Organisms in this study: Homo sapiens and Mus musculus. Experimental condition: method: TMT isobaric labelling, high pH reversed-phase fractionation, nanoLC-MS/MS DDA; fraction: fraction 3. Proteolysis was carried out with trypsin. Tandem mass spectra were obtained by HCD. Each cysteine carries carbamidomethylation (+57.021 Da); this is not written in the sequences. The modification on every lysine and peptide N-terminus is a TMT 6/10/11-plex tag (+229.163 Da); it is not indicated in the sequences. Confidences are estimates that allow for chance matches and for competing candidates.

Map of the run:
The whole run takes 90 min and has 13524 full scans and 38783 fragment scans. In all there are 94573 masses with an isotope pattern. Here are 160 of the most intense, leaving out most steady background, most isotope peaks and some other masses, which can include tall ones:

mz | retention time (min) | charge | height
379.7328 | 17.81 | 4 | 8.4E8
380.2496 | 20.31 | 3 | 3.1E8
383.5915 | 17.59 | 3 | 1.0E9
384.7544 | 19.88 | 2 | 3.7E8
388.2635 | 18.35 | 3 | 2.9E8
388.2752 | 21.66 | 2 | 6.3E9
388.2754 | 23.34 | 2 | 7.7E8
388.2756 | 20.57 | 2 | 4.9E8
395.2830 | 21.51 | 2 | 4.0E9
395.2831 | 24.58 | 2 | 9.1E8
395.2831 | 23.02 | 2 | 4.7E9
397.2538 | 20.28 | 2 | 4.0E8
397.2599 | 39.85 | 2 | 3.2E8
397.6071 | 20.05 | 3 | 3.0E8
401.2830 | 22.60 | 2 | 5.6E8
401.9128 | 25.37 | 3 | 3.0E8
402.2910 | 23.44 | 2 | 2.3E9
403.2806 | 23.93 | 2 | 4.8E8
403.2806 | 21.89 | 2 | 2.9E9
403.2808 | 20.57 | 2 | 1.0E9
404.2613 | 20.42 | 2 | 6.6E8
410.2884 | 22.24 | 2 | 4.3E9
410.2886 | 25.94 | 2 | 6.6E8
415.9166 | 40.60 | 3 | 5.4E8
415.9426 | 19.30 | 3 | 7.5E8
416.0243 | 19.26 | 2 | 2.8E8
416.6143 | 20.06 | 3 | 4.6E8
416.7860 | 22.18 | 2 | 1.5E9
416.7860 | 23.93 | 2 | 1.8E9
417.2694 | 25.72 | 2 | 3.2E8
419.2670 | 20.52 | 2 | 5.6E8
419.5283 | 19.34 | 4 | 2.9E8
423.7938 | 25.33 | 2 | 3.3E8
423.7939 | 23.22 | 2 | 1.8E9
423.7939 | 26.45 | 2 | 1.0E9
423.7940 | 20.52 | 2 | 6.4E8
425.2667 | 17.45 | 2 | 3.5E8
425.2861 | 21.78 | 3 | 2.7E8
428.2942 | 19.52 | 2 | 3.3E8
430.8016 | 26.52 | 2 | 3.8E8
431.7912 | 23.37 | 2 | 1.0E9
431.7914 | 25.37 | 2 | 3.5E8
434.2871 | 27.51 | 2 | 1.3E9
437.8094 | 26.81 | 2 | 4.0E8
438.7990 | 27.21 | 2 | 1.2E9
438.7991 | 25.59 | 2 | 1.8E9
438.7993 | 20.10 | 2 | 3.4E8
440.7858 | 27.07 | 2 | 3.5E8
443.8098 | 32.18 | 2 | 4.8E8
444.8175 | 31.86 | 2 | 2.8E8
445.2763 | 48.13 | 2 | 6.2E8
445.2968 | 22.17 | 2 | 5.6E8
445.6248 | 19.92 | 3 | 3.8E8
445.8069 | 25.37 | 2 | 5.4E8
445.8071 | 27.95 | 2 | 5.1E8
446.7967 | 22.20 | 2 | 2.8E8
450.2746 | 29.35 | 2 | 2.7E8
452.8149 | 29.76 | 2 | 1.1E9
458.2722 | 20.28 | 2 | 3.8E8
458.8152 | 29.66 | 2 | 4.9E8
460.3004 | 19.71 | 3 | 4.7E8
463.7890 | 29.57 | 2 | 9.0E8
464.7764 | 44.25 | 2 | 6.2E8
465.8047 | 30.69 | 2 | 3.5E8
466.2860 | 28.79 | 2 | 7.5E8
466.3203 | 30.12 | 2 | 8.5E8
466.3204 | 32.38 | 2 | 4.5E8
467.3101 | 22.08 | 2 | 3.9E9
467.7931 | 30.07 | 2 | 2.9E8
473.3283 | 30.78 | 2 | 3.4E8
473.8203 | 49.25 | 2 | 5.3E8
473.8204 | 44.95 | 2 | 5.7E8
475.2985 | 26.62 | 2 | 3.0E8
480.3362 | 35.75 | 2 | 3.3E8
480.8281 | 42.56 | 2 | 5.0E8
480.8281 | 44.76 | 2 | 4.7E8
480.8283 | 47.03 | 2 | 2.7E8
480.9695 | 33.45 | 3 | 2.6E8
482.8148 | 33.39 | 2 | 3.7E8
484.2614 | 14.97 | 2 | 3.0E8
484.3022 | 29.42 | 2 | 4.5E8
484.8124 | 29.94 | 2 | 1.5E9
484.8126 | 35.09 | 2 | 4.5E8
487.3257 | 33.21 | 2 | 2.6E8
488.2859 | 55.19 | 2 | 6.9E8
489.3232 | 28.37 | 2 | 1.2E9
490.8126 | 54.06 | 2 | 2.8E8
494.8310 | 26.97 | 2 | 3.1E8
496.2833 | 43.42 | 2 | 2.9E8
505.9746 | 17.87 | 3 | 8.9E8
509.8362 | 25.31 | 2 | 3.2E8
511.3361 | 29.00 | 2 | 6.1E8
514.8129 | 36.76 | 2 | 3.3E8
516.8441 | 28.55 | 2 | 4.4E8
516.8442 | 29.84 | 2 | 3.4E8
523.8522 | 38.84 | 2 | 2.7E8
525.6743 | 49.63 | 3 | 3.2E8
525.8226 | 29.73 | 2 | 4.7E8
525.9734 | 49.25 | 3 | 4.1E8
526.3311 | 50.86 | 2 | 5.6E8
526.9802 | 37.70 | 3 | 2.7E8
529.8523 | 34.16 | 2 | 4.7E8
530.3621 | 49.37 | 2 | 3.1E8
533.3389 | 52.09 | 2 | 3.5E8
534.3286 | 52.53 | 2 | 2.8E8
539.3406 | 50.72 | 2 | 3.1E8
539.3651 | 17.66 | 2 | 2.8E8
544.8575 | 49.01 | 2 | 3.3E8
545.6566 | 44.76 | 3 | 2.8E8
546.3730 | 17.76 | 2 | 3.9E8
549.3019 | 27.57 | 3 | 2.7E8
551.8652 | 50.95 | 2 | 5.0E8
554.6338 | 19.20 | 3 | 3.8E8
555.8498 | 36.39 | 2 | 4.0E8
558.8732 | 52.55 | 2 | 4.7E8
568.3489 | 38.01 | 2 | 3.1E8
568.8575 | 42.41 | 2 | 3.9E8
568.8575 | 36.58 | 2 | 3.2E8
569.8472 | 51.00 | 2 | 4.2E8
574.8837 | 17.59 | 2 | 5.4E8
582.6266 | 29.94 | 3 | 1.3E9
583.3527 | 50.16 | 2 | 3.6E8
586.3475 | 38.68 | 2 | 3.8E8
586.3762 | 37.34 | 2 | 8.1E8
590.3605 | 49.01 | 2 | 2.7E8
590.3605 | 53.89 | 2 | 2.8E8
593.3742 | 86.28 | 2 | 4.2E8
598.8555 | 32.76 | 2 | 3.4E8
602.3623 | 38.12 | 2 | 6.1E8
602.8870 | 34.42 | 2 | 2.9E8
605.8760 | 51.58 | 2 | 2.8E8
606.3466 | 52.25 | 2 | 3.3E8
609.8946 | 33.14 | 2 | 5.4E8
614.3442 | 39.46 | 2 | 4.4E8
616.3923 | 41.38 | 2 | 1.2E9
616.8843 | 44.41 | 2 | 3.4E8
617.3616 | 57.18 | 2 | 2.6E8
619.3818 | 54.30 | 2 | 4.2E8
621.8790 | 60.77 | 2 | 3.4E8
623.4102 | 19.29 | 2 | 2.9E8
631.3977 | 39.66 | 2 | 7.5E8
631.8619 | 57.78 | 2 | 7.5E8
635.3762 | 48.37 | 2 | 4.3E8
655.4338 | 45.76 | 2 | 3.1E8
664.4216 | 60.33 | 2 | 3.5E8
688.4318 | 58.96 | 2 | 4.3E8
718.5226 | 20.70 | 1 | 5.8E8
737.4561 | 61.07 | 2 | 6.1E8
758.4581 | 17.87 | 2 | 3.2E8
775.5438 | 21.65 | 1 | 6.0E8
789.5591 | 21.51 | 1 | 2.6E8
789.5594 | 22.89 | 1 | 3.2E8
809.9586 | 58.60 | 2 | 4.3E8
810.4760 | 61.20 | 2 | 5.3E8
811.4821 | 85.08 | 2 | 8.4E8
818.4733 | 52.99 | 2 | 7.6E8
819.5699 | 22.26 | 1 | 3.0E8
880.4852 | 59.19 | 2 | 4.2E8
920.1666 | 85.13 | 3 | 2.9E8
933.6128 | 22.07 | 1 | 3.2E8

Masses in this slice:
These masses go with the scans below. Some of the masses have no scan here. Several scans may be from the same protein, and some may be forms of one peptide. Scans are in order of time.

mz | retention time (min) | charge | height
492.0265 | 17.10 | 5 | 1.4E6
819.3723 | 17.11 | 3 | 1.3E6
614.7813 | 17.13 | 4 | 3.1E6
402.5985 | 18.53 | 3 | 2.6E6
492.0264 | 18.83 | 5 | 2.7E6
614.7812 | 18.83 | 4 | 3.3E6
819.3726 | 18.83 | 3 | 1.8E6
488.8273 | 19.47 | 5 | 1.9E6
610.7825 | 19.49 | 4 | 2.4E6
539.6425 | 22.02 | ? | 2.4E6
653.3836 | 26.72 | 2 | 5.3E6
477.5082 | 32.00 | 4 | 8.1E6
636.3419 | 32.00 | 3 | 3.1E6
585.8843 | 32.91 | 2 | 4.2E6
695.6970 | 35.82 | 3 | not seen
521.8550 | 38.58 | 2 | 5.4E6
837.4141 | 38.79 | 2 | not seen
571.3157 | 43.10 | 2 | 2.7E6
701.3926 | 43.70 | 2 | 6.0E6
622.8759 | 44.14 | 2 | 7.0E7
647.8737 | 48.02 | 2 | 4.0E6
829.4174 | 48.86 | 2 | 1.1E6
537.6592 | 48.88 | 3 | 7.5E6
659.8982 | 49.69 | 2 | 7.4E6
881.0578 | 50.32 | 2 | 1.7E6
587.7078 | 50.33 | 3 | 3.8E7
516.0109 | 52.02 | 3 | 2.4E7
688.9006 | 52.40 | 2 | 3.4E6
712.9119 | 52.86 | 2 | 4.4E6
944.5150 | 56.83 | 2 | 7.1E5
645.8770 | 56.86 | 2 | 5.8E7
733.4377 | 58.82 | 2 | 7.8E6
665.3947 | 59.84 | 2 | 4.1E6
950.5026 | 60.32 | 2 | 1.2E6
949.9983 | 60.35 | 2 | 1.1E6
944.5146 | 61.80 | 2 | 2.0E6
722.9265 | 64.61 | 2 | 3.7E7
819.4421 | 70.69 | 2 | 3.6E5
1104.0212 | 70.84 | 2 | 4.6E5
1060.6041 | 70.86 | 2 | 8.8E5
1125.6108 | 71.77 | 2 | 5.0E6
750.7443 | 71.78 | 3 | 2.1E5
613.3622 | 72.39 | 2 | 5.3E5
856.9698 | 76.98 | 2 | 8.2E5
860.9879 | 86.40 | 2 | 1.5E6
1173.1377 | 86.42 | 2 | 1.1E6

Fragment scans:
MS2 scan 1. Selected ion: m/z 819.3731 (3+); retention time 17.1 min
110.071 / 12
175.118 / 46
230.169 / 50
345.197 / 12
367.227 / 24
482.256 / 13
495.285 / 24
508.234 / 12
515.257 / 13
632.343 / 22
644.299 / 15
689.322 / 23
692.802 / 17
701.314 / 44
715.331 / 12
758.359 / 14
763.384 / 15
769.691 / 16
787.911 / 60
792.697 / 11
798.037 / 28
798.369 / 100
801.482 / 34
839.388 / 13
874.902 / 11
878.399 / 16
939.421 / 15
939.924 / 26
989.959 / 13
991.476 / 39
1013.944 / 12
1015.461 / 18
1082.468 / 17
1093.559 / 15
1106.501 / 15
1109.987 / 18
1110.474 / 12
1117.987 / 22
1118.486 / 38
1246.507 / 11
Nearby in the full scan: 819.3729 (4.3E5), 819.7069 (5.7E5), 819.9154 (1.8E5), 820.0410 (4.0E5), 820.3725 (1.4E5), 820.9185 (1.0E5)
What each peak is: 175.118: y1, 367.227: b1, 495.285: b2, 632.343: b3, 763.384: b4, 1015.461: b6, 508.234: b6²⁺, 701.314: b9²⁺, 839.388: b11²⁺, 874.902: b12²⁺, 939.421: b13²⁺, 515.257: y4-CH4SO, 644.299: y5-CH4SO, 715.331: y6-CH4SO, 878.399: y7-CH4SO, 991.476: y8-CH4SO, 1106.501: y9-CH4SO, 692.802: b9-NH3²⁺, 798.037: precursor-CH4SO³⁺, 110.071: immonium H, 230.169: whole tag, 939.924: b13²⁺ M+1
Call: HQHMHDRDDLYAEQM[Oxidation]ER, 0.99
Source protein: FACT complex subunit SPT16 (Supt16h, Q920B9)

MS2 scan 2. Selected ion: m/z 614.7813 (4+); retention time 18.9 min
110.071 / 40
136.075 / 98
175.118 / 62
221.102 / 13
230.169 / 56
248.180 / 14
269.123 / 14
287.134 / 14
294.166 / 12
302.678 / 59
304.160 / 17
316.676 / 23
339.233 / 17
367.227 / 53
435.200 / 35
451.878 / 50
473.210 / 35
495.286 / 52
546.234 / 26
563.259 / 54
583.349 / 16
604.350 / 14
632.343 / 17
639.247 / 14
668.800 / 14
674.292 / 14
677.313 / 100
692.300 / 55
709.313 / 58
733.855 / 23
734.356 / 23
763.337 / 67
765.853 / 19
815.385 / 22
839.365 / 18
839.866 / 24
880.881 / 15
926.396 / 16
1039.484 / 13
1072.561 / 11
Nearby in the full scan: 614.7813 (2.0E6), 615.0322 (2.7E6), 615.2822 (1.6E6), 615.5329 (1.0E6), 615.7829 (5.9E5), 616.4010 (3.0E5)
The same neutral mass as scan 1, at another charge, but 2 min later. A modification may sit on another residue here, which would move the fragments between the two sites. Shared peaks include scan 1's b1, b2, b3 and y1.
What each peak is: 175.118: y1, 304.160: y2, 435.200: y3, 563.259: y4, 692.300: y5, 763.337: y6, 926.396: y7, 1039.484: y8, 839.365: y13²⁺, 367.227: b1, 495.286: b2, 632.343: b3, 316.676: b3²⁺, 709.313: b9²⁺, 473.210: b9³⁺, 765.853: b10²⁺, 287.134: y2-NH3, 546.234: y4-NH3, 674.292: y5-H2O, 339.233: a1, 604.350: a3, 110.071: immonium H, 136.075: immonium Y, 230.169: whole tag, 839.866: y13²⁺ M+1
Call: HQHM[Oxidation]HDRDDLYAEQMER, 0.99
Source protein: FACT complex subunit SPT16 (Supt16h, Q920B9)

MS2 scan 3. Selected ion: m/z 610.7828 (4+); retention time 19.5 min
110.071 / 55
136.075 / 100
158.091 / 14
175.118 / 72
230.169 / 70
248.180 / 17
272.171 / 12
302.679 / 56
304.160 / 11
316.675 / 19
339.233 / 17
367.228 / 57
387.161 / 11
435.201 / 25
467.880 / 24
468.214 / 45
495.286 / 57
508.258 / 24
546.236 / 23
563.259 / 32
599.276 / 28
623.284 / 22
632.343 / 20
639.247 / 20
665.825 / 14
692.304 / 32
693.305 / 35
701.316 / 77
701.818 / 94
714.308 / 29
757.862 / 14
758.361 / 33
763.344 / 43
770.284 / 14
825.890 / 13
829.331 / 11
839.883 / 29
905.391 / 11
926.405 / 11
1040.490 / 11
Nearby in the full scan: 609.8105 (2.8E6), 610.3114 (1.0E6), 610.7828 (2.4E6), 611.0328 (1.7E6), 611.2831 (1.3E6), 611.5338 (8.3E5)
Compared with scan 2, this peptide measures about 15.99 Da lighter. Shared peaks include that scan's b3²⁺, y1, y2, y3, y4, y5, y6 and y7. Moved by the same mass, divided by the ion's charge: that scan's b9²⁺ to 701.316, b9³⁺ to 467.880, b10²⁺ to 757.862.
What each peak is: 175.118: y1, 304.160: y2, 435.201: y3, 563.259: y4, 692.304: y5, 763.344: y6, 926.405: y7, 367.228: b1, 495.286: b2, 632.343: b3, 316.675: b3²⁺, 701.316: b9²⁺, 467.880: b9³⁺, 757.862: b10²⁺, 158.091: y1-NH3, 546.236: y4-NH3, 339.233: a1, 387.161: internal-DRD, 110.071: immonium H, 136.075: immonium Y, 230.169: whole tag, 701.818: b9²⁺ M+1
Call: HQHMHDRDDLYAEQMER, 0.99
Source protein: FACT complex subunit SPT16 (Supt16h, Q920B9)

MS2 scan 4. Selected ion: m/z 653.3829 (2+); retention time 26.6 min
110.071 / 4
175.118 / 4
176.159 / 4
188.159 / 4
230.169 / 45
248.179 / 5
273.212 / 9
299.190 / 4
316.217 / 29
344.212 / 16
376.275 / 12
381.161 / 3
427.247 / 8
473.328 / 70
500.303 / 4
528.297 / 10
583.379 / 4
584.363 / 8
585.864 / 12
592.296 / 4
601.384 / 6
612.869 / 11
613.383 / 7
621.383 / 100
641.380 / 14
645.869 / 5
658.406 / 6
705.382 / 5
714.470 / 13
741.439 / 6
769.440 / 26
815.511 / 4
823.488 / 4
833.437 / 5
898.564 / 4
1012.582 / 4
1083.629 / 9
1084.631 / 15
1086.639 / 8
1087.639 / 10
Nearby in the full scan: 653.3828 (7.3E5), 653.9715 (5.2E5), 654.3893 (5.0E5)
What each peak is: 376.275: y1, 473.328: y2, 601.384: y3, 714.470: y4, 815.511: y5, 344.212: b1, 592.296: b3, 705.382: b4, 833.437: b5, 583.379: y3-H2O, 584.363: y3-NH3, 427.247: b2-CH4SO, 528.297: b3-CH4SO, 641.380: b4-CH4SO, 769.440: b5-CH4SO, 316.217: a1, 621.383: precursor-CH4SO²⁺, 230.169: whole tag
Call: NM[Oxidation]TLQPK, 0.99
Source protein: DNA topoisomerase 2-beta (Top2b, Q64511) (or a close relative)

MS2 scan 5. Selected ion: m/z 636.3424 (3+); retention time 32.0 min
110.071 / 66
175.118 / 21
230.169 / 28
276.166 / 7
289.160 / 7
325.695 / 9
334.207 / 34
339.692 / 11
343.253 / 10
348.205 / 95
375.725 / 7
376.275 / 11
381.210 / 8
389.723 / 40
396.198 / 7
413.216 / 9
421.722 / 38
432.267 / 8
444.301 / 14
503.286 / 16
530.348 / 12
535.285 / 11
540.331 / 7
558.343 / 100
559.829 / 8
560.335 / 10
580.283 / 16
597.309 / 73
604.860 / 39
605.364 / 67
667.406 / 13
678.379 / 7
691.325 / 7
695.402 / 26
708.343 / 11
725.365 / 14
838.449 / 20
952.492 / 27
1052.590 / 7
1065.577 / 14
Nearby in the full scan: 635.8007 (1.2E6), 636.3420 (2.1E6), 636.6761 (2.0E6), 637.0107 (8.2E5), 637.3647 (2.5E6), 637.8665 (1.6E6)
What each peak is: 175.118: y1, 276.166: y2, 597.309: y5, 725.365: y6, 838.449: y7, 952.492: y8, 1065.577: y9, 343.253: b1, 444.301: b2, 558.343: b3, 695.402: b4, 348.205: b4²⁺, 421.722: b5²⁺, 535.285: b7²⁺, 396.198: y3-NH3, 580.283: y5-NH3, 708.343: y6-NH3, 540.331: b3-H2O, 678.379: b4-NH3, 339.692: b4-NH3²⁺, 530.348: a3, 667.406: a4, 110.071: immonium H, 230.169: whole tag
Call: LTNHM[Oxidation]INLQPSHTR, 0.99
Source protein: NADH-ubiquinone oxidoreductase chain 4 (Mtnd4, P03911)

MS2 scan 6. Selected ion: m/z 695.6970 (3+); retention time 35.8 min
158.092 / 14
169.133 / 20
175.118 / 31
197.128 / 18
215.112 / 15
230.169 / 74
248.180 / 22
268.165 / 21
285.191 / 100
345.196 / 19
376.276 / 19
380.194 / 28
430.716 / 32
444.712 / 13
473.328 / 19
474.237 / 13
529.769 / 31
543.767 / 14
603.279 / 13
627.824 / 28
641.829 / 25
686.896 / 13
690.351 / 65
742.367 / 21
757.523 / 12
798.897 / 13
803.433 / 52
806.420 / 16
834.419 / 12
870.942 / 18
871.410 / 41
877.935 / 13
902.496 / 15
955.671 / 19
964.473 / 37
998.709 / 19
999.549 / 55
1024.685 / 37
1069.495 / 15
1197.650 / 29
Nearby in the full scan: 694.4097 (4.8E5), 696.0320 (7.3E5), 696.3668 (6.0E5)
What each peak is: 175.118: y1, 690.351: y8, 803.433: y9, 902.496: y10, 999.549: y11, 1197.650: y13, 806.420: y16²⁺, 870.942: y17²⁺, 345.196: b1, 474.237: b2, 603.279: b3, 380.194: b4²⁺, 444.712: b5²⁺, 543.767: b7²⁺, 641.829: b9²⁺, 798.897: b13²⁺, 834.419: b14²⁺, 877.935: b15²⁺, 158.092: y1-NH3, 215.112: y2-NH3, 1069.495: b7-NH3, 169.133: internal-PV-CO, 197.128: internal-PV, 230.169: whole tag
Call: DEEREPTPVLGSGASVGR, 0.99
Source protein: Lamina-associated polypeptide 2, isoforms beta/delta/epsilon/gamma (Tmpo, Q61029)

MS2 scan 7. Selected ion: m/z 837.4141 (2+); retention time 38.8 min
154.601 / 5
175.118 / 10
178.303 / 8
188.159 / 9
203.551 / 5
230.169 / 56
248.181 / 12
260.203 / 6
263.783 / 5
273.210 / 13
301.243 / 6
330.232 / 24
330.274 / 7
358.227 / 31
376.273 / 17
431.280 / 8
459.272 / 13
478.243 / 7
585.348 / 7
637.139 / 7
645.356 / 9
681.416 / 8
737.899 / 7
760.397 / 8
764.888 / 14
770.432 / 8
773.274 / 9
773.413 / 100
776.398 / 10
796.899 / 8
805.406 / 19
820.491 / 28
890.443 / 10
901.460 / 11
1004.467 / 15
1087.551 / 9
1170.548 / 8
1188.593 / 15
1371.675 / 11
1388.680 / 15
What each peak is: 376.273: y1, 358.227: b1, 459.272: b2, 645.356: b3, 776.398: b4, 890.443: b5, 1004.467: b6, 330.232: a1, 431.280: a2, 805.406: precursor-CH4SO²⁺, 230.169: whole tag
Call: QTWMNNM[Oxidation]M[Oxidation]K, 0.99
Source protein: DNA topoisomerase 2-beta (Top2b, Q64511)

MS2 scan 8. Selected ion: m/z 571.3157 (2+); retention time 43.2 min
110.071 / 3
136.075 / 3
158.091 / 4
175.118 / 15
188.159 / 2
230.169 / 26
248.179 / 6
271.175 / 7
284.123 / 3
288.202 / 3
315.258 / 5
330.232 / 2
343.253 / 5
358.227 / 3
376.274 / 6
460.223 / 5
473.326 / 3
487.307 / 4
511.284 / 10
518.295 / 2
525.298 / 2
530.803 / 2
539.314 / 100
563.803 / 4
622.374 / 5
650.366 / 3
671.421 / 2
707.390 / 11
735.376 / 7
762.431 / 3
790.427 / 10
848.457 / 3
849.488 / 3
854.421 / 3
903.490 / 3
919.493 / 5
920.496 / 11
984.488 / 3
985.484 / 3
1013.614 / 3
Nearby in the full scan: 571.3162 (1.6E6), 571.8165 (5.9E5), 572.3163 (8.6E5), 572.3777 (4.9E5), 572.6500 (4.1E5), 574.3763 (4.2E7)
What each peak is: 175.118: y1, 288.202: y2, 343.253: b1, 487.307: b3, 650.366: b4, 707.390: b5, 854.421: b6, 158.091: y1-NH3, 271.175: y2-NH3, 735.376: y7-CH4SO, 790.427: b6-CH4SO, 315.258: a1, 622.374: a4, 539.314: precursor-CH4SO²⁺, 136.075: immonium Y, 230.169: whole tag
Call: LGSYGM[Oxidation]IR, 0.99
Source protein: NADH-ubiquinone oxidoreductase chain 4 (Mtnd4, P03911)

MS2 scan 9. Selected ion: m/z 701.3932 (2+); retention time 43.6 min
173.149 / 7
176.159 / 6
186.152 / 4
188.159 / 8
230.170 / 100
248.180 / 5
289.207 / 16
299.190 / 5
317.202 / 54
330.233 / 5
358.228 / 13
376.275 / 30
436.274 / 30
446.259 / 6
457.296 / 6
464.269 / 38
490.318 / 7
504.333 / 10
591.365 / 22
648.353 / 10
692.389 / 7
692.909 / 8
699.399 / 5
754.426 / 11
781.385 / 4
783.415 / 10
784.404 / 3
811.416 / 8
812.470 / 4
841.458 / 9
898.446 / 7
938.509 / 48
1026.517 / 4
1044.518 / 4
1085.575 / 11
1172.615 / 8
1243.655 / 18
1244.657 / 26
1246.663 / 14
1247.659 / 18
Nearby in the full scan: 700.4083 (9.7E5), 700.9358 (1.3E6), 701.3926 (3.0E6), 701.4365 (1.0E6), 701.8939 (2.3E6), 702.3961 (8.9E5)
What each peak is: 376.275: y1, 504.333: y2, 591.365: y3, 754.426: y4, 841.458: y5, 938.509: y6, 1085.575: y7, 317.202: b1, 464.269: b2, 648.353: b4, 811.416: b5, 898.446: b6, 446.259: b2-H2O, 289.207: a1, 436.274: a2, 692.389: precursor-H2O²⁺, 230.170: whole tag
Call: SFPSYSQK, 0.99
Source protein: DNA topoisomerase 2-beta (Top2b, Q64511)

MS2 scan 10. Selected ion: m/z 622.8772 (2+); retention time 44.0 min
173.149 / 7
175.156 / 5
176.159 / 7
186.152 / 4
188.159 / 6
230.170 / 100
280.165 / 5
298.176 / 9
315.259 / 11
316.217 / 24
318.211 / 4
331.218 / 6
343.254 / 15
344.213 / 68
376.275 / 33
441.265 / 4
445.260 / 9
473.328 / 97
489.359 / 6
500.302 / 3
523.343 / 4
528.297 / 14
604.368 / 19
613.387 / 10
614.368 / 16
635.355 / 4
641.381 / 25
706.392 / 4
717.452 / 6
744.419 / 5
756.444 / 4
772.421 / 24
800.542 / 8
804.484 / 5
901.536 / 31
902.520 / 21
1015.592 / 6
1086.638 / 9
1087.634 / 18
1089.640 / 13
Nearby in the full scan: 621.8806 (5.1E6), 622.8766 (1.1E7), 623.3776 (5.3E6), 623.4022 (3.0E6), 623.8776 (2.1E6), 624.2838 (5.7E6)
What each peak is: 376.275: y1, 473.328: y2, 604.368: y3, 717.452: y4, 804.484: y5, 901.536: y6, 344.213: b1, 441.265: b2, 528.297: b3, 641.381: b4, 772.421: b5, 316.217: a1, 500.302: a3, 613.387: a4, 280.165: internal-PSL-H2O, 298.176: internal-PSL, 230.170: whole tag
Call: NPSLMPK, 0.99
Source protein: FACT complex subunit SPT16 (Supt16h, Q920B9)

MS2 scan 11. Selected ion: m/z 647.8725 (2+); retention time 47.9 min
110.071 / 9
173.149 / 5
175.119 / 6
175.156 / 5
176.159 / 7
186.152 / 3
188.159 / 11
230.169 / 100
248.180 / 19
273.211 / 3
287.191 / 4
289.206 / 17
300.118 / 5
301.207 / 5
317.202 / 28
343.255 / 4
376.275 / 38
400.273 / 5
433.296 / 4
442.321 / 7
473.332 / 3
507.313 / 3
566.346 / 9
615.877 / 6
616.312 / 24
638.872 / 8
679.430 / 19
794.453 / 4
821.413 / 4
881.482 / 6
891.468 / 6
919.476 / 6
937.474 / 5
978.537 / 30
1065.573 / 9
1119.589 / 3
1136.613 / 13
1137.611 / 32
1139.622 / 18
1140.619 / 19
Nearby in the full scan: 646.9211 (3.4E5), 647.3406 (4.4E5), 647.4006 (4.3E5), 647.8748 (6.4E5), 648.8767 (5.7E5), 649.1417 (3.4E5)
What each peak is: 376.275: y1, 566.346: y2, 679.430: y3, 794.453: y4, 881.482: y5, 978.537: y6, 317.202: b1, 616.312: b4, 919.476: b6, 289.206: a1, 891.468: a6, 638.872: precursor-H2O²⁺, 300.118: internal-PSD, 230.169: whole tag
Call: SPSDLW[Trp->Kynurenin]K, 0.90
Source protein: DNA topoisomerase 2-beta (Top2b, Q64511) (or a close relative)

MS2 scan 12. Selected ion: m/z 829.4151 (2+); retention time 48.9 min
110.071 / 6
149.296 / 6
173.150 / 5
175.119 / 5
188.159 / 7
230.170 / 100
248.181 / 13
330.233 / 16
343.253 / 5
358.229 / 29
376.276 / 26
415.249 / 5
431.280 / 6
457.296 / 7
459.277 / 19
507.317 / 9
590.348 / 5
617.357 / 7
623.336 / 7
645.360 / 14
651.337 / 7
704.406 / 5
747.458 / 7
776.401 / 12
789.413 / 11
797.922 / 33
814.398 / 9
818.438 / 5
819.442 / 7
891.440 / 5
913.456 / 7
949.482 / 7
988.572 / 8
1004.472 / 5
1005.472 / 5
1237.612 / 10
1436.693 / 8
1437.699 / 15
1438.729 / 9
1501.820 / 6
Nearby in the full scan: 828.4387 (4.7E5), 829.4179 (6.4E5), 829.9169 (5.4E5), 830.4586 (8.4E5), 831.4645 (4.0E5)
Compared with scan 7, this peptide measures about 16.00 Da lighter. Shared peaks include that scan's b1, b2, b3, b4 and y1.
What each peak is: 376.276: y1, 507.317: y2, 358.229: b1, 459.277: b2, 645.360: b3, 776.401: b4, 818.438: y5-CH4SO, 949.482: y6-CH4SO, 330.233: a1, 431.280: a2, 617.357: a3, 230.170: whole tag
Call: QTWMNNM[Oxidation]MK, 0.95
Source protein: DNA topoisomerase 2-beta (Top2b, Q64511)

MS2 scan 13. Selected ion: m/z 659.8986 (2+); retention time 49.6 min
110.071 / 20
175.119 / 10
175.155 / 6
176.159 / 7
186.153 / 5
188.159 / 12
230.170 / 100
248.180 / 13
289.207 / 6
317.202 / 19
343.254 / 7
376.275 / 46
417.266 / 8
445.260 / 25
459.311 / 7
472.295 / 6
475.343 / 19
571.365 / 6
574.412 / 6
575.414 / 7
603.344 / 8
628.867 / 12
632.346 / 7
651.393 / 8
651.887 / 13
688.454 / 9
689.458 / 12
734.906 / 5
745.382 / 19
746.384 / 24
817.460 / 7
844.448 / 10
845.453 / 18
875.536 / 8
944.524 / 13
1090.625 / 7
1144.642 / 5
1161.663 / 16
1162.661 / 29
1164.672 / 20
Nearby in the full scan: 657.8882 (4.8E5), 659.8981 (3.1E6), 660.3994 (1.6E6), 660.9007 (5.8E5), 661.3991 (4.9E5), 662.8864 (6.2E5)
What each peak is: 376.275: y1, 475.343: y2, 574.412: y3, 688.454: y4, 317.202: b1, 445.260: b2, 745.382: b4, 844.448: b5, 289.207: a1, 417.266: a2, 603.344: a3, 230.170: whole tag
Call: SQWNVVK, 0.99
Source protein: SEC14 domain and spectrin repeat-containing protein 1 (Sestd1, Q80UK0)

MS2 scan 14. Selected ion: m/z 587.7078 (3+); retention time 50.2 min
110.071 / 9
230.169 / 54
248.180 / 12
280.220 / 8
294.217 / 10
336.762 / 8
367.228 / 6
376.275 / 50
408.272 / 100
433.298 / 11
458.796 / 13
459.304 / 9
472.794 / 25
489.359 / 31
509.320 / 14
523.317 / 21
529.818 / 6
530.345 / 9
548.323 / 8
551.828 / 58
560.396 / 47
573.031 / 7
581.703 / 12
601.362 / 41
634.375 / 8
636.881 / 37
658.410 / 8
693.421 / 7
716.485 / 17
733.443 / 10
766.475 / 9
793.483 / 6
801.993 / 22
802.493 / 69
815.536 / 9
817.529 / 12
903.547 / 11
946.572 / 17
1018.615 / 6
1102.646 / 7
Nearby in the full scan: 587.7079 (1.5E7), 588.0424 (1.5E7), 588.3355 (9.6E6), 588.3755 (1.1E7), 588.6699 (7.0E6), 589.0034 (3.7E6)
What each peak is: 376.275: y1, 489.359: y2, 560.396: y3, 716.485: y5, 817.529: y6, 946.572: y7, 294.217: b1²⁺, 815.536: b3, 408.272: b3²⁺, 472.794: b4²⁺, 523.317: b5²⁺, 1102.646: b6, 551.828: b6²⁺, 601.362: b7²⁺, 636.881: b8²⁺, 693.421: b9²⁺, 581.703: precursor-H2O³⁺, 230.169: whole tag
Call: KLDETGVALK, 0.99
Source protein: DNA topoisomerase 2-beta (Top2b, Q64511)

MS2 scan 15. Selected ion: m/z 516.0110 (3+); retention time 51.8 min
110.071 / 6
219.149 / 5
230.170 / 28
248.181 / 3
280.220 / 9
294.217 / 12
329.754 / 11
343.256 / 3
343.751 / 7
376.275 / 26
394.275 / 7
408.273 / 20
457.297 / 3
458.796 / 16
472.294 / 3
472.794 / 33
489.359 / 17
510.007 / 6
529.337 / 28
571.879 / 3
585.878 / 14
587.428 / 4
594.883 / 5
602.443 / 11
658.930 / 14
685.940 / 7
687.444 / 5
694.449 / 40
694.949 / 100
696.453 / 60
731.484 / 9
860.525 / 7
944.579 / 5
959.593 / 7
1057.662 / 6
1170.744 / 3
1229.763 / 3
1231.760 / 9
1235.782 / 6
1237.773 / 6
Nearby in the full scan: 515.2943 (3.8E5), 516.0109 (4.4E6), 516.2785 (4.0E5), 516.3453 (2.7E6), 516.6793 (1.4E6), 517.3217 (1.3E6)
What each peak is: 376.275: y1, 489.359: y2, 602.443: y3, 731.484: y4, 860.525: y5, 959.593: y6, 587.428: b1, 294.217: b1²⁺, 343.751: b2²⁺, 408.273: b3²⁺, 944.579: b4, 472.794: b4²⁺, 1057.662: b5, 529.337: b5²⁺, 1170.744: b6, 585.878: b6²⁺, 510.007: precursor-H2O³⁺, 230.170: whole tag
Call: KVEELIK, 0.45 or KVEEILK, 0.25 or KVEELLK, 0.15 or KVEEIIK, 0.15
Source protein: DNA topoisomerase 2-beta (Top2b, Q64511) (or a close relative)

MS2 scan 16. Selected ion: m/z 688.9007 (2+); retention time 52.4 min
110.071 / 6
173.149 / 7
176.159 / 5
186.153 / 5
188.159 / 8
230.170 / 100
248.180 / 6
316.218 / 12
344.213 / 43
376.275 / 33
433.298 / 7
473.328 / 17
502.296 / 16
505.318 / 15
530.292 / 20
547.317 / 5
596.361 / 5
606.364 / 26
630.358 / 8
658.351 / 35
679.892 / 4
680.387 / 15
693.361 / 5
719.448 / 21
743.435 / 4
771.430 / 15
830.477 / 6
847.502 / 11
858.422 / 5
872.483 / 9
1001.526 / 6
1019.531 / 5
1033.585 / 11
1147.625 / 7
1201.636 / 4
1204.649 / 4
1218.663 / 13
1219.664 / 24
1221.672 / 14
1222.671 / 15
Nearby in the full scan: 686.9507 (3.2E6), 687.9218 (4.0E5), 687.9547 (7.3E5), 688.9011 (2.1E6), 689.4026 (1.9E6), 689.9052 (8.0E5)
What each peak is: 376.275: y1, 505.318: y2, 606.364: y3, 719.448: y4, 847.502: y5, 1033.585: y6, 344.213: b1, 530.292: b2, 658.351: b3, 771.430: b4, 872.483: b5, 1001.526: b6, 830.477: y5-NH3, 316.218: a1, 502.296: a2, 630.358: a3, 743.435: a4, 679.892: precursor-H2O²⁺, 680.387: precursor-NH3²⁺, 230.170: whole tag
Call: NWQLTEK, 0.99
Source protein: High affinity cationic amino acid transporter 1 (Slc7a1, Q09143)

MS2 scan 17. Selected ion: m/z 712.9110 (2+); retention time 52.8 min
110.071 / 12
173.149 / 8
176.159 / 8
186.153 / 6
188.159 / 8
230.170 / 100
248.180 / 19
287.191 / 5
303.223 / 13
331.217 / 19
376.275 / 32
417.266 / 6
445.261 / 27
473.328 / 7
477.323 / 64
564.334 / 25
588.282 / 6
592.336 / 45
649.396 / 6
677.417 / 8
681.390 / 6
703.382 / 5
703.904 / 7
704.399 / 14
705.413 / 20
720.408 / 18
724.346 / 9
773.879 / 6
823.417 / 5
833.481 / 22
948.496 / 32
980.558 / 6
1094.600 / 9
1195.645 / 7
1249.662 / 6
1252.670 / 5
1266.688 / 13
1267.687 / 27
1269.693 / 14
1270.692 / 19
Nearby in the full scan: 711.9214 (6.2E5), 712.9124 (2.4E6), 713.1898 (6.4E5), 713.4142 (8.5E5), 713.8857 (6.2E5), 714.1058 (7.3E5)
What each peak is: 376.275: y1, 477.323: y2, 720.408: y4, 980.558: y6, 1094.600: y7, 331.217: b1, 445.261: b2, 705.413: b4, 948.496: b6, 703.382: y4-NH3, 303.223: a1, 417.266: a2, 564.334: a3, 677.417: a4, 703.904: precursor-H2O²⁺, 704.399: precursor-NH3²⁺, 230.170: whole tag
Call: TNFLQDTK, 0.99
Source protein: Lamina-associated polypeptide 2, isoforms beta/delta/epsilon/gamma (Tmpo, Q61029)

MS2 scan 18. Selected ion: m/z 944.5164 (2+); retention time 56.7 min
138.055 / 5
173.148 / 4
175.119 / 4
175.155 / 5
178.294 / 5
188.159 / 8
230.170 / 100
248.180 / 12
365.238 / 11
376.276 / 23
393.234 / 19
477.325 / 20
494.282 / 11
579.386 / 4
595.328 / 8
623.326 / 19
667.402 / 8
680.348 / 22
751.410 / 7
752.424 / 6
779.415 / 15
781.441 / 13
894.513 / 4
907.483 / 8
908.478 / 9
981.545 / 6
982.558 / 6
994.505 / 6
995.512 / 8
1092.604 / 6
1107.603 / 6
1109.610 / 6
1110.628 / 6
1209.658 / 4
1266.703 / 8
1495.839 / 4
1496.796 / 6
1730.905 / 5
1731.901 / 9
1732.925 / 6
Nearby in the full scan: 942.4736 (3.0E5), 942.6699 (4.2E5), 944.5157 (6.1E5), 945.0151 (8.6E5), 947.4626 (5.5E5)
What each peak is: 376.276: y1, 477.325: y2, 667.402: y3, 781.441: y4, 894.513: y5, 981.545: y6, 1109.610: y7, 393.234: b1, 494.282: b2, 623.326: b3, 680.348: b4, 779.415: b5, 907.483: b6, 994.505: b7, 1107.603: b8, 1092.604: y7-NH3, 365.238: a1, 595.328: a3, 230.170: whole tag
Call: YTEGVQSLNW[Trp->Kynurenin]TK, 0.90
Source protein: FACT complex subunit SPT16 (Supt16h, Q920B9)

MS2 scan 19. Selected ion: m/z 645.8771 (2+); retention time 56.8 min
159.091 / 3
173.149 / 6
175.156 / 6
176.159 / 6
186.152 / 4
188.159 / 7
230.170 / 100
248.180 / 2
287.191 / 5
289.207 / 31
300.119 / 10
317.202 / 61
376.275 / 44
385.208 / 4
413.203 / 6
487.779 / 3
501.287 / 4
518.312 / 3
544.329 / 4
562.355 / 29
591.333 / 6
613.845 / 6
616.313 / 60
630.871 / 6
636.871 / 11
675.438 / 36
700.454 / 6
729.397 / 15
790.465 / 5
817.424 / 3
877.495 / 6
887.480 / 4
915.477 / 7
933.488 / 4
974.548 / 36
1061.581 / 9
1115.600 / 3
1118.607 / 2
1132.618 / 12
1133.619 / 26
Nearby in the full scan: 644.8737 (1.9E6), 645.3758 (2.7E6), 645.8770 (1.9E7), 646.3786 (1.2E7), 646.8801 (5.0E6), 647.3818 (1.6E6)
Compared with scan 11, this peptide measures about 3.99 Da lighter. Shared peaks include scan 11's b1, b4 and y1. Moved by the same mass: scan 11's b6 to 915.477, y2 to 562.355, y3 to 675.438, y4 to 790.465, y5 to 877.495.
What each peak is: 376.275: y1, 562.355: y2, 675.438: y3, 790.465: y4, 877.495: y5, 974.548: y6, 487.779: y6²⁺, 317.202: b1, 501.287: b3, 616.313: b4, 729.397: b5, 915.477: b6, 289.207: a1, 887.480: a6, 636.871: precursor-H2O²⁺, 300.119: internal-PSD, 413.203: internal-PSDL, 159.091: immonium W, 230.170: whole tag
Call: SPSDLWK, 0.99
Source protein: DNA topoisomerase 2-beta (Top2b, Q64511) (or a close relative)

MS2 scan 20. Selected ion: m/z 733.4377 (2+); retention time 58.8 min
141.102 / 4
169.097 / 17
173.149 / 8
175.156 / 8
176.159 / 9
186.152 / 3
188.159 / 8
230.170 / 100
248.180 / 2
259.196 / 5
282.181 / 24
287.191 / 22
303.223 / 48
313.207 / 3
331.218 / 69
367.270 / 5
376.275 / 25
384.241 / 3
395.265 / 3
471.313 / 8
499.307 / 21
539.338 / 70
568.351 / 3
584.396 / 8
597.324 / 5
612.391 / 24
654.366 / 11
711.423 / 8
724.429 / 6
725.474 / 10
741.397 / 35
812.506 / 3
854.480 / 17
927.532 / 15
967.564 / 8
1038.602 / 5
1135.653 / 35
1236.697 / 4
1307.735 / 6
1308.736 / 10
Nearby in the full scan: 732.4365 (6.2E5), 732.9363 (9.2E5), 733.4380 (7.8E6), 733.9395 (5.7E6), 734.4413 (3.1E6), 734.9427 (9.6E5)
What each peak is: 376.275: y1, 539.338: y2, 654.366: y3, 741.397: y4, 854.480: y5, 967.564: y6, 1038.602: y7, 1135.653: y8, 331.218: b1, 499.307: b3, 612.391: b4, 725.474: b5, 812.506: b6, 927.532: b7, 303.223: a1, 471.313: a3, 584.396: a4, 724.429: precursor-H2O²⁺, 141.102: internal-PA-CO, 169.097: internal-PA, 282.181: internal-PAL, 395.265: internal-PALI, 597.324: internal-PALISD, 230.170: whole tag
Call: TPALISDYK, 0.99
Source protein: DNA topoisomerase 2-beta (Top2b, Q64511)

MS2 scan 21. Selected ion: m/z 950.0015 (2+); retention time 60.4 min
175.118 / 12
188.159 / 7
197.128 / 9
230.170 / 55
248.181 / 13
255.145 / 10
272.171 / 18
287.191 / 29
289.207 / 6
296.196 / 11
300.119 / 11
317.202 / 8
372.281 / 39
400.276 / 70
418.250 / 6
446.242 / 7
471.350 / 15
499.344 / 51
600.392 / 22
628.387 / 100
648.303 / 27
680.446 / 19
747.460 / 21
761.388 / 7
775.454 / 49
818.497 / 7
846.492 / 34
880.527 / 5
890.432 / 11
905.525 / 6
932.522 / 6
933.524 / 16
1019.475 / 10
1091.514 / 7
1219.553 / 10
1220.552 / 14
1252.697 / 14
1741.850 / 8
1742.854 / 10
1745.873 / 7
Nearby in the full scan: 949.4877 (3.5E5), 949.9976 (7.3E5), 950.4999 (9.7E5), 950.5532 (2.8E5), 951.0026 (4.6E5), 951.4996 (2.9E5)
What each peak is: 175.118: y1, 272.171: y2, 680.446: y6, 880.527: y8, 317.202: b1, 446.242: b2, 648.303: b4, 761.388: b5, 890.432: b6, 1019.475: b7, 1219.553: b9, 255.145: y2-NH3, 289.207: a1, 418.250: a2, 230.170: whole tag, 1220.552: b9 M+1
Call: SESDLEEAEPVVIPR, 0.99
Source protein: DNA topoisomerase 2-beta (Top2b, Q64511)

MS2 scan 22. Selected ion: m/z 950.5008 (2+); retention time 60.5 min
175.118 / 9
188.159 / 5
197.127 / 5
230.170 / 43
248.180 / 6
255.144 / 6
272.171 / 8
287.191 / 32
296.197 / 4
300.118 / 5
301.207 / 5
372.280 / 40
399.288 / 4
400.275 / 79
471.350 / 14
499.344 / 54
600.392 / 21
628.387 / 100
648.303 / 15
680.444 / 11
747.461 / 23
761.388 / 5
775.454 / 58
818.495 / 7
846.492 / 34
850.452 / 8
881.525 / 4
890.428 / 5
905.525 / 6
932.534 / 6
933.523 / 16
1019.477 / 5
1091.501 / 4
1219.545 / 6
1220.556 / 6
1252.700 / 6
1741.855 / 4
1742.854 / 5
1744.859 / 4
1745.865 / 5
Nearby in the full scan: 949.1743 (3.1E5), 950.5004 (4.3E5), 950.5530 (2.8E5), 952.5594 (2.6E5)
What each peak is: 175.118: y1, 272.171: y2, 680.444: y6, 648.303: b4, 761.388: b5, 890.428: b6, 1019.477: b7, 1219.545: b9, 255.144: y2-NH3, 230.170: whole tag, 1220.556: b9 M+1
Call: SESDLEEAEPVVIPR at M+1, 0.90
Source protein: DNA topoisomerase 2-beta (Top2b, Q64511)

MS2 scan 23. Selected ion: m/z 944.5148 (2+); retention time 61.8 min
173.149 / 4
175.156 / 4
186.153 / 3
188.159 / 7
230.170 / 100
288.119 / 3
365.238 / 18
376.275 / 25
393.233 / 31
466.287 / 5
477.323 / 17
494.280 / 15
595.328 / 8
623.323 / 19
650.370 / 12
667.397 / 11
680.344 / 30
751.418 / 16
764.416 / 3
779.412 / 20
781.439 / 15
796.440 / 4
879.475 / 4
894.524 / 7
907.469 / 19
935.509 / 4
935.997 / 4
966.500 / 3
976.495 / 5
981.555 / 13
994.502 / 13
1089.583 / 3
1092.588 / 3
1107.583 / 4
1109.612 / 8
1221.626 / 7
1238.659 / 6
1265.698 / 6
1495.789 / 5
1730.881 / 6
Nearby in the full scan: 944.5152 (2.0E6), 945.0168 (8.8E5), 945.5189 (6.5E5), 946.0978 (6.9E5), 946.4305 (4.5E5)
The same precursor as scan 18, but 5 min later. Recurring here: that scan's b8, y1, y2, y3, y4, y5, y6 and y7.
What each peak is: 376.275: y1, 477.323: y2, 667.397: y3, 781.439: y4, 894.524: y5, 981.555: y6, 1109.612: y7, 1265.698: y9, 1495.789: y11, 393.233: b1, 494.280: b2, 623.323: b3, 680.344: b4, 779.412: b5, 907.469: b6, 994.502: b7, 1107.583: b8, 1221.626: b9, 650.370: y3-NH3, 764.416: y4-NH3, 1092.588: y7-NH3, 976.495: b7-H2O, 1089.583: b8-H2O, 365.238: a1, 466.287: a2, 595.328: a3, 751.418: a5, 879.475: a6, 935.509: precursor-H2O²⁺, 935.997: precursor-NH3²⁺, 288.119: internal-TEG, 230.170: whole tag
Call: YTEGVQSLNW[Trp->Kynurenin]TK, 0.90
Source protein: FACT complex subunit SPT16 (Supt16h, Q920B9)

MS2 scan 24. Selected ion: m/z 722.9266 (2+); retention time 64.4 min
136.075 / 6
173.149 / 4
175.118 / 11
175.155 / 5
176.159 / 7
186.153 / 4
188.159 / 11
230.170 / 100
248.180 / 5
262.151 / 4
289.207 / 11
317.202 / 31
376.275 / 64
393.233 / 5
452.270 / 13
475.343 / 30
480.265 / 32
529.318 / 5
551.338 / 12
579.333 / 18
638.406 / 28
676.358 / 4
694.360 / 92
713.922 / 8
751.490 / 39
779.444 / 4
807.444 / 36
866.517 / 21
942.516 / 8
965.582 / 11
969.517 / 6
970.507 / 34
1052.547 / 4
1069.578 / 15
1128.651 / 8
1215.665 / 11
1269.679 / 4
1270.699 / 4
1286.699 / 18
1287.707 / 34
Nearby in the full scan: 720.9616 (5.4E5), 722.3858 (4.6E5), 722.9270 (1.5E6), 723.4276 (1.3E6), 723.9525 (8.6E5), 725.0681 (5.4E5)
What each peak is: 376.275: y1, 475.343: y2, 638.406: y3, 751.490: y4, 866.517: y5, 965.582: y6, 1128.651: y7, 317.202: b1, 480.265: b2, 579.333: b3, 694.360: b4, 807.444: b5, 970.507: b6, 1069.578: b7, 289.207: a1, 452.270: a2, 551.338: a3, 779.444: a5, 942.516: a6, 713.922: precursor-H2O²⁺, 136.075: immonium Y, 230.170: whole tag
Call: SYVDLYVK, 0.99
Source protein: DNA topoisomerase 2-beta (Top2b, Q64511)

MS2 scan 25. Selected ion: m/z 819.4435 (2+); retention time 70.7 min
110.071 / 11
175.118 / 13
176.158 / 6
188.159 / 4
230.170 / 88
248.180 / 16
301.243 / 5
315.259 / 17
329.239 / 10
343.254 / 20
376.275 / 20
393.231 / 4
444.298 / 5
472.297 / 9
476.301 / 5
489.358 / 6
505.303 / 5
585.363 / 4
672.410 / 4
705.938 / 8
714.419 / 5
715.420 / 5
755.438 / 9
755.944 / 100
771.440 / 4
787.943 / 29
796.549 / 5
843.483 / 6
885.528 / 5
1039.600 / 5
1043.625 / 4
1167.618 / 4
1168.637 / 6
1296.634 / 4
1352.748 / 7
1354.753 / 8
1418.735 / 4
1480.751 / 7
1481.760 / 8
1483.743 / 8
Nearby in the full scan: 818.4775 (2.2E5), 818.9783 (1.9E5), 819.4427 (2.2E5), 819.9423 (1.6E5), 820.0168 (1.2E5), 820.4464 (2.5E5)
What each peak is: 175.118: y1, 343.254: b1, 472.297: b2, 714.419: b4, 771.440: b5, 315.259: a1, 444.298: a2, 230.170: whole tag
Call: IELEGISVM[Oxidation]VM[Oxidation]R, 0.90
Source protein: Gigaxonin (Gan, Q8CA72)

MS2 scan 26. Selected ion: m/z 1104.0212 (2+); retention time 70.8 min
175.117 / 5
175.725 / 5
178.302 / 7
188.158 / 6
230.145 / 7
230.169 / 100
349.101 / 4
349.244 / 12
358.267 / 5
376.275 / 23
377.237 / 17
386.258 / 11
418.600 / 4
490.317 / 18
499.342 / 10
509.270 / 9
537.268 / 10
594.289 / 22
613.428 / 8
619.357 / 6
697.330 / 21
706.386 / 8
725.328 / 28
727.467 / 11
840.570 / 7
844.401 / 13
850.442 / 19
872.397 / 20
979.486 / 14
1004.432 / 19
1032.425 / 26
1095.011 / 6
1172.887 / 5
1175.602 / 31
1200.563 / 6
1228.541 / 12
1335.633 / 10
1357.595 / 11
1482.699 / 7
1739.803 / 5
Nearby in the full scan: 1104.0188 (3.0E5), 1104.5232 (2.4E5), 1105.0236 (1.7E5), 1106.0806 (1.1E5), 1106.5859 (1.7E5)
What each peak is: 376.275: y1, 490.317: y2, 619.357: y3, 706.386: y4, 850.442: y6, 979.486: y7, 1175.602: y9, 1335.633: y10, 1482.699: y11, 377.237: b1, 537.268: b2, 594.289: b3, 725.328: b4, 872.397: b5, 1032.425: b6, 1228.541: b8, 1357.595: b9, 349.244: a1, 509.270: a2, 697.330: a4, 844.401: a5, 1004.432: a6, 1095.011: precursor-H2O²⁺, 349.101: internal-CGM, 230.169: whole tag
Call: FCGMFCPVEGSSENK, 0.99
Source protein: Dihydropyrimidinase-related protein 2 (Dpysl2, A0AAQ4VMY7)

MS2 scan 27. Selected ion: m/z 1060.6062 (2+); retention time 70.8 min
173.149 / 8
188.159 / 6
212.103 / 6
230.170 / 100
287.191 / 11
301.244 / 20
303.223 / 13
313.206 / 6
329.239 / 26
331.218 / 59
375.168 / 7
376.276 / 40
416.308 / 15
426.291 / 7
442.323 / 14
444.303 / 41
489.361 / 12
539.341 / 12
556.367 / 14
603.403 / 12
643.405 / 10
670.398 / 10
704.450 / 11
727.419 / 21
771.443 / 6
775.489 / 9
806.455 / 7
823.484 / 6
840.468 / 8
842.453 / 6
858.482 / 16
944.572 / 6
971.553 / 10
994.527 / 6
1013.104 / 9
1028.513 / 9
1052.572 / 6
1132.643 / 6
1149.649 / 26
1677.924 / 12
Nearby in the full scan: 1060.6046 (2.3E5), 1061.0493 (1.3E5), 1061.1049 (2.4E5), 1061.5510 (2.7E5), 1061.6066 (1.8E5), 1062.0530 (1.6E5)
What each peak is: 376.276: y1, 489.361: y2, 603.403: y3, 704.450: y4, 775.489: y5, 1149.649: y8, 331.218: b1, 444.303: b2, 670.398: b4, 771.443: b5, 858.482: b6, 971.553: b7, 426.291: b2-H2O, 840.468: b6-H2O, 303.223: a1, 416.308: a2, 212.103: internal-PN, 375.168: internal-PNY, 230.170: whole tag
Call: TLPETSLPNYATNLK, 0.99
Source protein: Hyccin (Hycc1, Q6P9N1)

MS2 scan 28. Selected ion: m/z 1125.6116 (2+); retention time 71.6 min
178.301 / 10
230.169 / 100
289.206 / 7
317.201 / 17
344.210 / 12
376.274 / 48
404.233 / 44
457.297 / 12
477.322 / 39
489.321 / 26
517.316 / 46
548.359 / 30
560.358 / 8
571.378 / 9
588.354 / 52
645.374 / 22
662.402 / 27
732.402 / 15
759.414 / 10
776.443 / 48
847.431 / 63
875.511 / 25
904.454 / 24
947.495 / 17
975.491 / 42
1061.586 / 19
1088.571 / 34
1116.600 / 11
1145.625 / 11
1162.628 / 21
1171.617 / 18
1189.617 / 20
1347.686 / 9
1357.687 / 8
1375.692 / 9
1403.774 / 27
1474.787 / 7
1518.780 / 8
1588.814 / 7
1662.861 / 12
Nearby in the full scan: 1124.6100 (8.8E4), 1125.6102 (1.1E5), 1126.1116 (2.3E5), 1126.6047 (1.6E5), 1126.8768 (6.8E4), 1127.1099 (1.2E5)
What each peak is: 376.274: y1, 477.322: y2, 548.359: y3, 662.402: y4, 776.443: y5, 875.511: y6, 1061.586: y7, 1162.628: y8, 1403.774: y11, 1662.861: y14, 317.201: b1, 404.233: b2, 517.316: b3, 588.354: b4, 645.374: b5, 732.402: b6, 847.431: b7, 904.454: b8, 975.491: b9, 1088.571: b10, 1189.617: b11, 1375.692: b12, 1588.814: b14, 759.414: y5-NH3, 1171.617: b11-H2O, 1357.687: b12-H2O, 289.206: a1, 489.321: a3, 560.358: a4, 947.495: a9, 1116.600: precursor-H2O²⁺, 230.169: whole tag
Call: SSLAGSDGALTWVNNATK, 0.99
Source protein: DNA topoisomerase 2-beta (Top2b, Q64511)

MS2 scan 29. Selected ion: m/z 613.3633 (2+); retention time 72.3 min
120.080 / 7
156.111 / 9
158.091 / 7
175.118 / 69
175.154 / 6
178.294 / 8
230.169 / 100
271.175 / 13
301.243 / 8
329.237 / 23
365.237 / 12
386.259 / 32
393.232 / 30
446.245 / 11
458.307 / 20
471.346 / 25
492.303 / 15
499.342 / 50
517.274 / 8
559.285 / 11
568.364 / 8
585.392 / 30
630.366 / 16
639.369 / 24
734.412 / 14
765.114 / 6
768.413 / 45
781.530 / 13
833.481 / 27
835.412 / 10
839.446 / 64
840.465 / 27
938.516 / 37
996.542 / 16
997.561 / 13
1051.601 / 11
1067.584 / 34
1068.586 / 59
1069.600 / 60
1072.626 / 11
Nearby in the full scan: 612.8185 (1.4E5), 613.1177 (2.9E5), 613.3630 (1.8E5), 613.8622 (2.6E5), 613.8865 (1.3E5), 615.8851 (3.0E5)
What each peak is: 175.118: y1, 458.307: y4, 734.412: y6, 833.481: y7, 393.232: b1, 492.303: b2, 639.369: b3, 768.413: b4, 839.446: b5, 938.516: b6, 1051.601: b7, 158.091: y1-NH3, 271.175: y2-NH3, 365.237: a1, 120.080: immonium F, 230.169: whole tag
Call: YVFEAVIR, 0.99
Source protein: Gigaxonin (Gan, Q8CA72)

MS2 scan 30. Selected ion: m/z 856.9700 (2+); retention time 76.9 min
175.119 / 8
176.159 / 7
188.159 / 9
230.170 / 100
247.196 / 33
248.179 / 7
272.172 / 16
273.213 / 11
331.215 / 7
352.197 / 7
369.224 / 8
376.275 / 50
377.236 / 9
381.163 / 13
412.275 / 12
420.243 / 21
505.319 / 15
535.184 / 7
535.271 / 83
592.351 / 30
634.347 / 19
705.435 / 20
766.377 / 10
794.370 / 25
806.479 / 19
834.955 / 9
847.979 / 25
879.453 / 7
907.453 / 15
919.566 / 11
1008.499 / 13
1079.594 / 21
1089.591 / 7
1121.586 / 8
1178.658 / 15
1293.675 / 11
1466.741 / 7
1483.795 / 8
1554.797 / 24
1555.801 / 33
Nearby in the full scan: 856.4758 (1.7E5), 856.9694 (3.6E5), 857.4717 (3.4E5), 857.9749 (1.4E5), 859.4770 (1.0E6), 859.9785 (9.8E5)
What each peak is: 376.275: y1, 505.319: y2, 592.351: y3, 705.435: y4, 806.479: y5, 919.566: y6, 1079.594: y7, 1178.658: y8, 420.243: b1, 535.271: b2, 794.370: b4, 907.453: b5, 1008.499: b6, 1121.586: b7, 766.377: a4, 879.453: a5, 230.170: whole tag
Call: W[Trp->Kynurenin]DVCLTLSEK, 0.90
Source protein: DNA topoisomerase 2-beta (Top2b, Q64511)

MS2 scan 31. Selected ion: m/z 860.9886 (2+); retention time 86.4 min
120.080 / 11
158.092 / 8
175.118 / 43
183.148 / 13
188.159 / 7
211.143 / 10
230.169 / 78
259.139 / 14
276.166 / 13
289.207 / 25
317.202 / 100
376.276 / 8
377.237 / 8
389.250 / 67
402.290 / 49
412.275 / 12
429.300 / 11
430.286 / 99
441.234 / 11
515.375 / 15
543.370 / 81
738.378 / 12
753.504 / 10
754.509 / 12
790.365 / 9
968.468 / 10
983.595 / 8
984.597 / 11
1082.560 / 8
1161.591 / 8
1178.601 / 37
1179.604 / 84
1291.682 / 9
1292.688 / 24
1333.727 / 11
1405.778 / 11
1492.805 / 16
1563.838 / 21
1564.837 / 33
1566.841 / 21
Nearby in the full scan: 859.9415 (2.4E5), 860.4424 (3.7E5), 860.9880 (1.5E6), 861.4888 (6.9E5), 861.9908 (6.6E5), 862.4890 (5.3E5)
What each peak is: 175.118: y1, 276.166: y2, 389.250: y3, 738.378: y6, 968.468: y8, 1178.601: y10, 1291.682: y11, 317.202: b1, 430.286: b2, 543.370: b3, 753.504: b5, 983.595: b7, 158.092: y1-NH3, 259.139: y2-NH3, 412.275: b2-H2O, 289.207: a1, 402.290: a2, 515.375: a3, 183.148: internal-LP-CO, 211.143: internal-LP, 441.234: internal-PITE, 120.080: immonium F, 230.169: whole tag
Call: SILPITEFSDITR, 0.99
Source protein: Lamina-associated polypeptide 2, isoforms beta/delta/epsilon/gamma (Tmpo, Q61029)

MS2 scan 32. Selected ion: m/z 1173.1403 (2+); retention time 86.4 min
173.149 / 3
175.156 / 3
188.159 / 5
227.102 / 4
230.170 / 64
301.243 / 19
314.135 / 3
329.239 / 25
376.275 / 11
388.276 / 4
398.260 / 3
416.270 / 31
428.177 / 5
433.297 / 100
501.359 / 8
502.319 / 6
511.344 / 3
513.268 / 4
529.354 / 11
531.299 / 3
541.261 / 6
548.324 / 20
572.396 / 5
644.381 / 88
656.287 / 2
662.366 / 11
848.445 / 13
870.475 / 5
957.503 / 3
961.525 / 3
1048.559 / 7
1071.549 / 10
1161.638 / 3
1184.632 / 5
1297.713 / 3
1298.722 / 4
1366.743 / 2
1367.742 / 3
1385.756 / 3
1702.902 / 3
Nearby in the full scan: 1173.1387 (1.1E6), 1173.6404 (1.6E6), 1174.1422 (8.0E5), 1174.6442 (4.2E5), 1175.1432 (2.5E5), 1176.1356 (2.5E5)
What each peak is: 376.275: y1, 433.297: y2, 548.324: y3, 662.366: y4, 848.445: y5, 961.525: y6, 1048.559: y7, 1161.638: y8, 329.239: b1, 416.270: b2, 529.354: b3, 644.381: b4, 870.475: b6, 957.503: b7, 1071.549: b8, 1184.632: b9, 1297.713: b10, 531.299: y3-NH3, 398.260: b2-H2O, 511.344: b3-H2O, 1366.743: b11-H2O, 301.243: a1, 388.276: a2, 501.359: a3, 227.102: internal-PE, 314.135: internal-PES, 428.177: internal-PESN, 541.261: internal-PESNI, 230.170: whole tag, 1298.722: b10 M+1, 1367.742: b11-H2O M+1
Call: VSIDPESNIISIWNN[Deamidated]GK, 0.99
Source protein: DNA topoisomerase 2-beta (Top2b, Q64511)

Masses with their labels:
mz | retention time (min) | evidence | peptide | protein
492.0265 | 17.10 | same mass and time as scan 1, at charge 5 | HQHMHDRDDLYAEQM[Oxidation]ER | Supt16h
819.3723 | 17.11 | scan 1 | HQHMHDRDDLYAEQM[Oxidation]ER | Supt16h
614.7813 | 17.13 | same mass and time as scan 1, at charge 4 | HQHMHDRDDLYAEQM[Oxidation]ER | Supt16h
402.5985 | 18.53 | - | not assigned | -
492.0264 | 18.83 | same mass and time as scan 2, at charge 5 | HQHM[Oxidation]HDRDDLYAEQMER | Supt16h
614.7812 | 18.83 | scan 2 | HQHM[Oxidation]HDRDDLYAEQMER | Supt16h
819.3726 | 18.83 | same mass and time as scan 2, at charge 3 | HQHM[Oxidation]HDRDDLYAEQMER | Supt16h
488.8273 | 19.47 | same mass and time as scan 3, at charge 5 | HQHMHDRDDLYAEQMER | Supt16h
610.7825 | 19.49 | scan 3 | HQHMHDRDDLYAEQMER | Supt16h
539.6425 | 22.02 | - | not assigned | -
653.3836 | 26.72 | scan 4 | NM[Oxidation]TLQPK | Top2b (or a close relative)
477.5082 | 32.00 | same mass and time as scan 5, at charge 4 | LTNHM[Oxidation]INLQPSHTR | Mtnd4
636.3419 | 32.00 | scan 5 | LTNHM[Oxidation]INLQPSHTR | Mtnd4
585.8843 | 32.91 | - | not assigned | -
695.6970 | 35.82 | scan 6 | DEEREPTPVLGSGASVGR | Tmpo
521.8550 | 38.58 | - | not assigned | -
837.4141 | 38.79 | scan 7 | QTWMNNM[Oxidation]M[Oxidation]K | Top2b
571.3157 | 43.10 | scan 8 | LGSYGM[Oxidation]IR | Mtnd4
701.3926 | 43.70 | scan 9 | SFPSYSQK | Top2b
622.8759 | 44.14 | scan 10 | NPSLMPK | Supt16h
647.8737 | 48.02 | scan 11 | SPSDLW[Trp->Kynurenin]K | Top2b (or a close relative)
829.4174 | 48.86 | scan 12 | QTWMNNM[Oxidation]MK | Top2b
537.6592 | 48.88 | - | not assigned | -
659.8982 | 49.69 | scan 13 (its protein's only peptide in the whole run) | SQWNVVK | Sestd1 (rests on one peptide)
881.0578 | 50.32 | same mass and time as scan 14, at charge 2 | KLDETGVALK | Top2b
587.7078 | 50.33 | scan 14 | KLDETGVALK | Top2b
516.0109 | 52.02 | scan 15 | KVEELIK (I or L uncertain) | Top2b (or a close relative)
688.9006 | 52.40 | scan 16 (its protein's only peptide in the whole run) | NWQLTEK | Slc7a1 (rests on one peptide)
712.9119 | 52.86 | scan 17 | TNFLQDTK | Tmpo
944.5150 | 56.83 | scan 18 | YTEGVQSLNW[Trp->Kynurenin]TK | Supt16h
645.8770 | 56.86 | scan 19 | SPSDLWK | Top2b (or a close relative)
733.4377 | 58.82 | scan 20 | TPALISDYK | Top2b
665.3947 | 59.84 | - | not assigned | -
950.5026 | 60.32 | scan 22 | SESDLEEAEPVVIPR at M+1 | Top2b
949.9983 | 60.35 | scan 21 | SESDLEEAEPVVIPR | Top2b
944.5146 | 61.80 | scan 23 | YTEGVQSLNW[Trp->Kynurenin]TK | Supt16h
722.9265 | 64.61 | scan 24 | SYVDLYVK | Top2b
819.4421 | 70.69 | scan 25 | IELEGISVM[Oxidation]VM[Oxidation]R | Gan
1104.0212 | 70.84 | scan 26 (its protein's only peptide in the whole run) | FCGMFCPVEGSSENK | Dpysl2 (rests on one peptide)
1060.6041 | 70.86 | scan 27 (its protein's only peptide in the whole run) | TLPETSLPNYATNLK | Hycc1 (rests on one peptide)
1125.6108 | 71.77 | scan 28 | SSLAGSDGALTWVNNATK | Top2b
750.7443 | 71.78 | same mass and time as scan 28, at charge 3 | SSLAGSDGALTWVNNATK | Top2b
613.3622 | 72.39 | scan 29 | YVFEAVIR | Gan
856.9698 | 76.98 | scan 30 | W[Trp->Kynurenin]DVCLTLSEK | Top2b
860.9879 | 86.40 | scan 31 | SILPITEFSDITR | Tmpo
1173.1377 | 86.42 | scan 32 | VSIDPESNIISIWNN[Deamidated]GK | Top2b

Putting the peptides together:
- Scans 1, 2, 3, 10, 18 and 23: 3 peptides of FACT complex subunit SPT16 (Supt16h, Q920B9). These scans cover residues 514-520, 754-770 and 893-904 of its 1047 residues.
- Scans 4, 7, 9, 11, 12, 14, 15, 19, 20, 21, 22, 24, 28, 30 and 32: 12 peptides of DNA topoisomerase 2-beta (Top2b, Q64511). These scans cover residues 4-21, 116-132, 201-209, 278-285, 287-296, 306-315, 389-395, 959-967, 1146-1152, 1168-1174, 1330-1344 and 1436-1443 of its 1612 residues. 3 of the peptides could also come from a close relative.
- Scans 5 and 8: 2 peptides of NADH-ubiquinone oxidoreductase chain 4 (Mtnd4, P03911). These scans cover residues 238-245 and 419-432 of its 459 residues.
- Scans 6, 17 and 31: 3 peptides of Lamina-associated polypeptide 2, isoforms beta/delta/epsilon/gamma (Tmpo, Q61029). These scans cover residues 68-85, 306-318 and 442-449 of its 452 residues.
- Scans 25 and 29: 2 peptides of Gigaxonin (Gan, Q8CA72). These scans cover residues 73-84 and 194-201 of its 597 residues.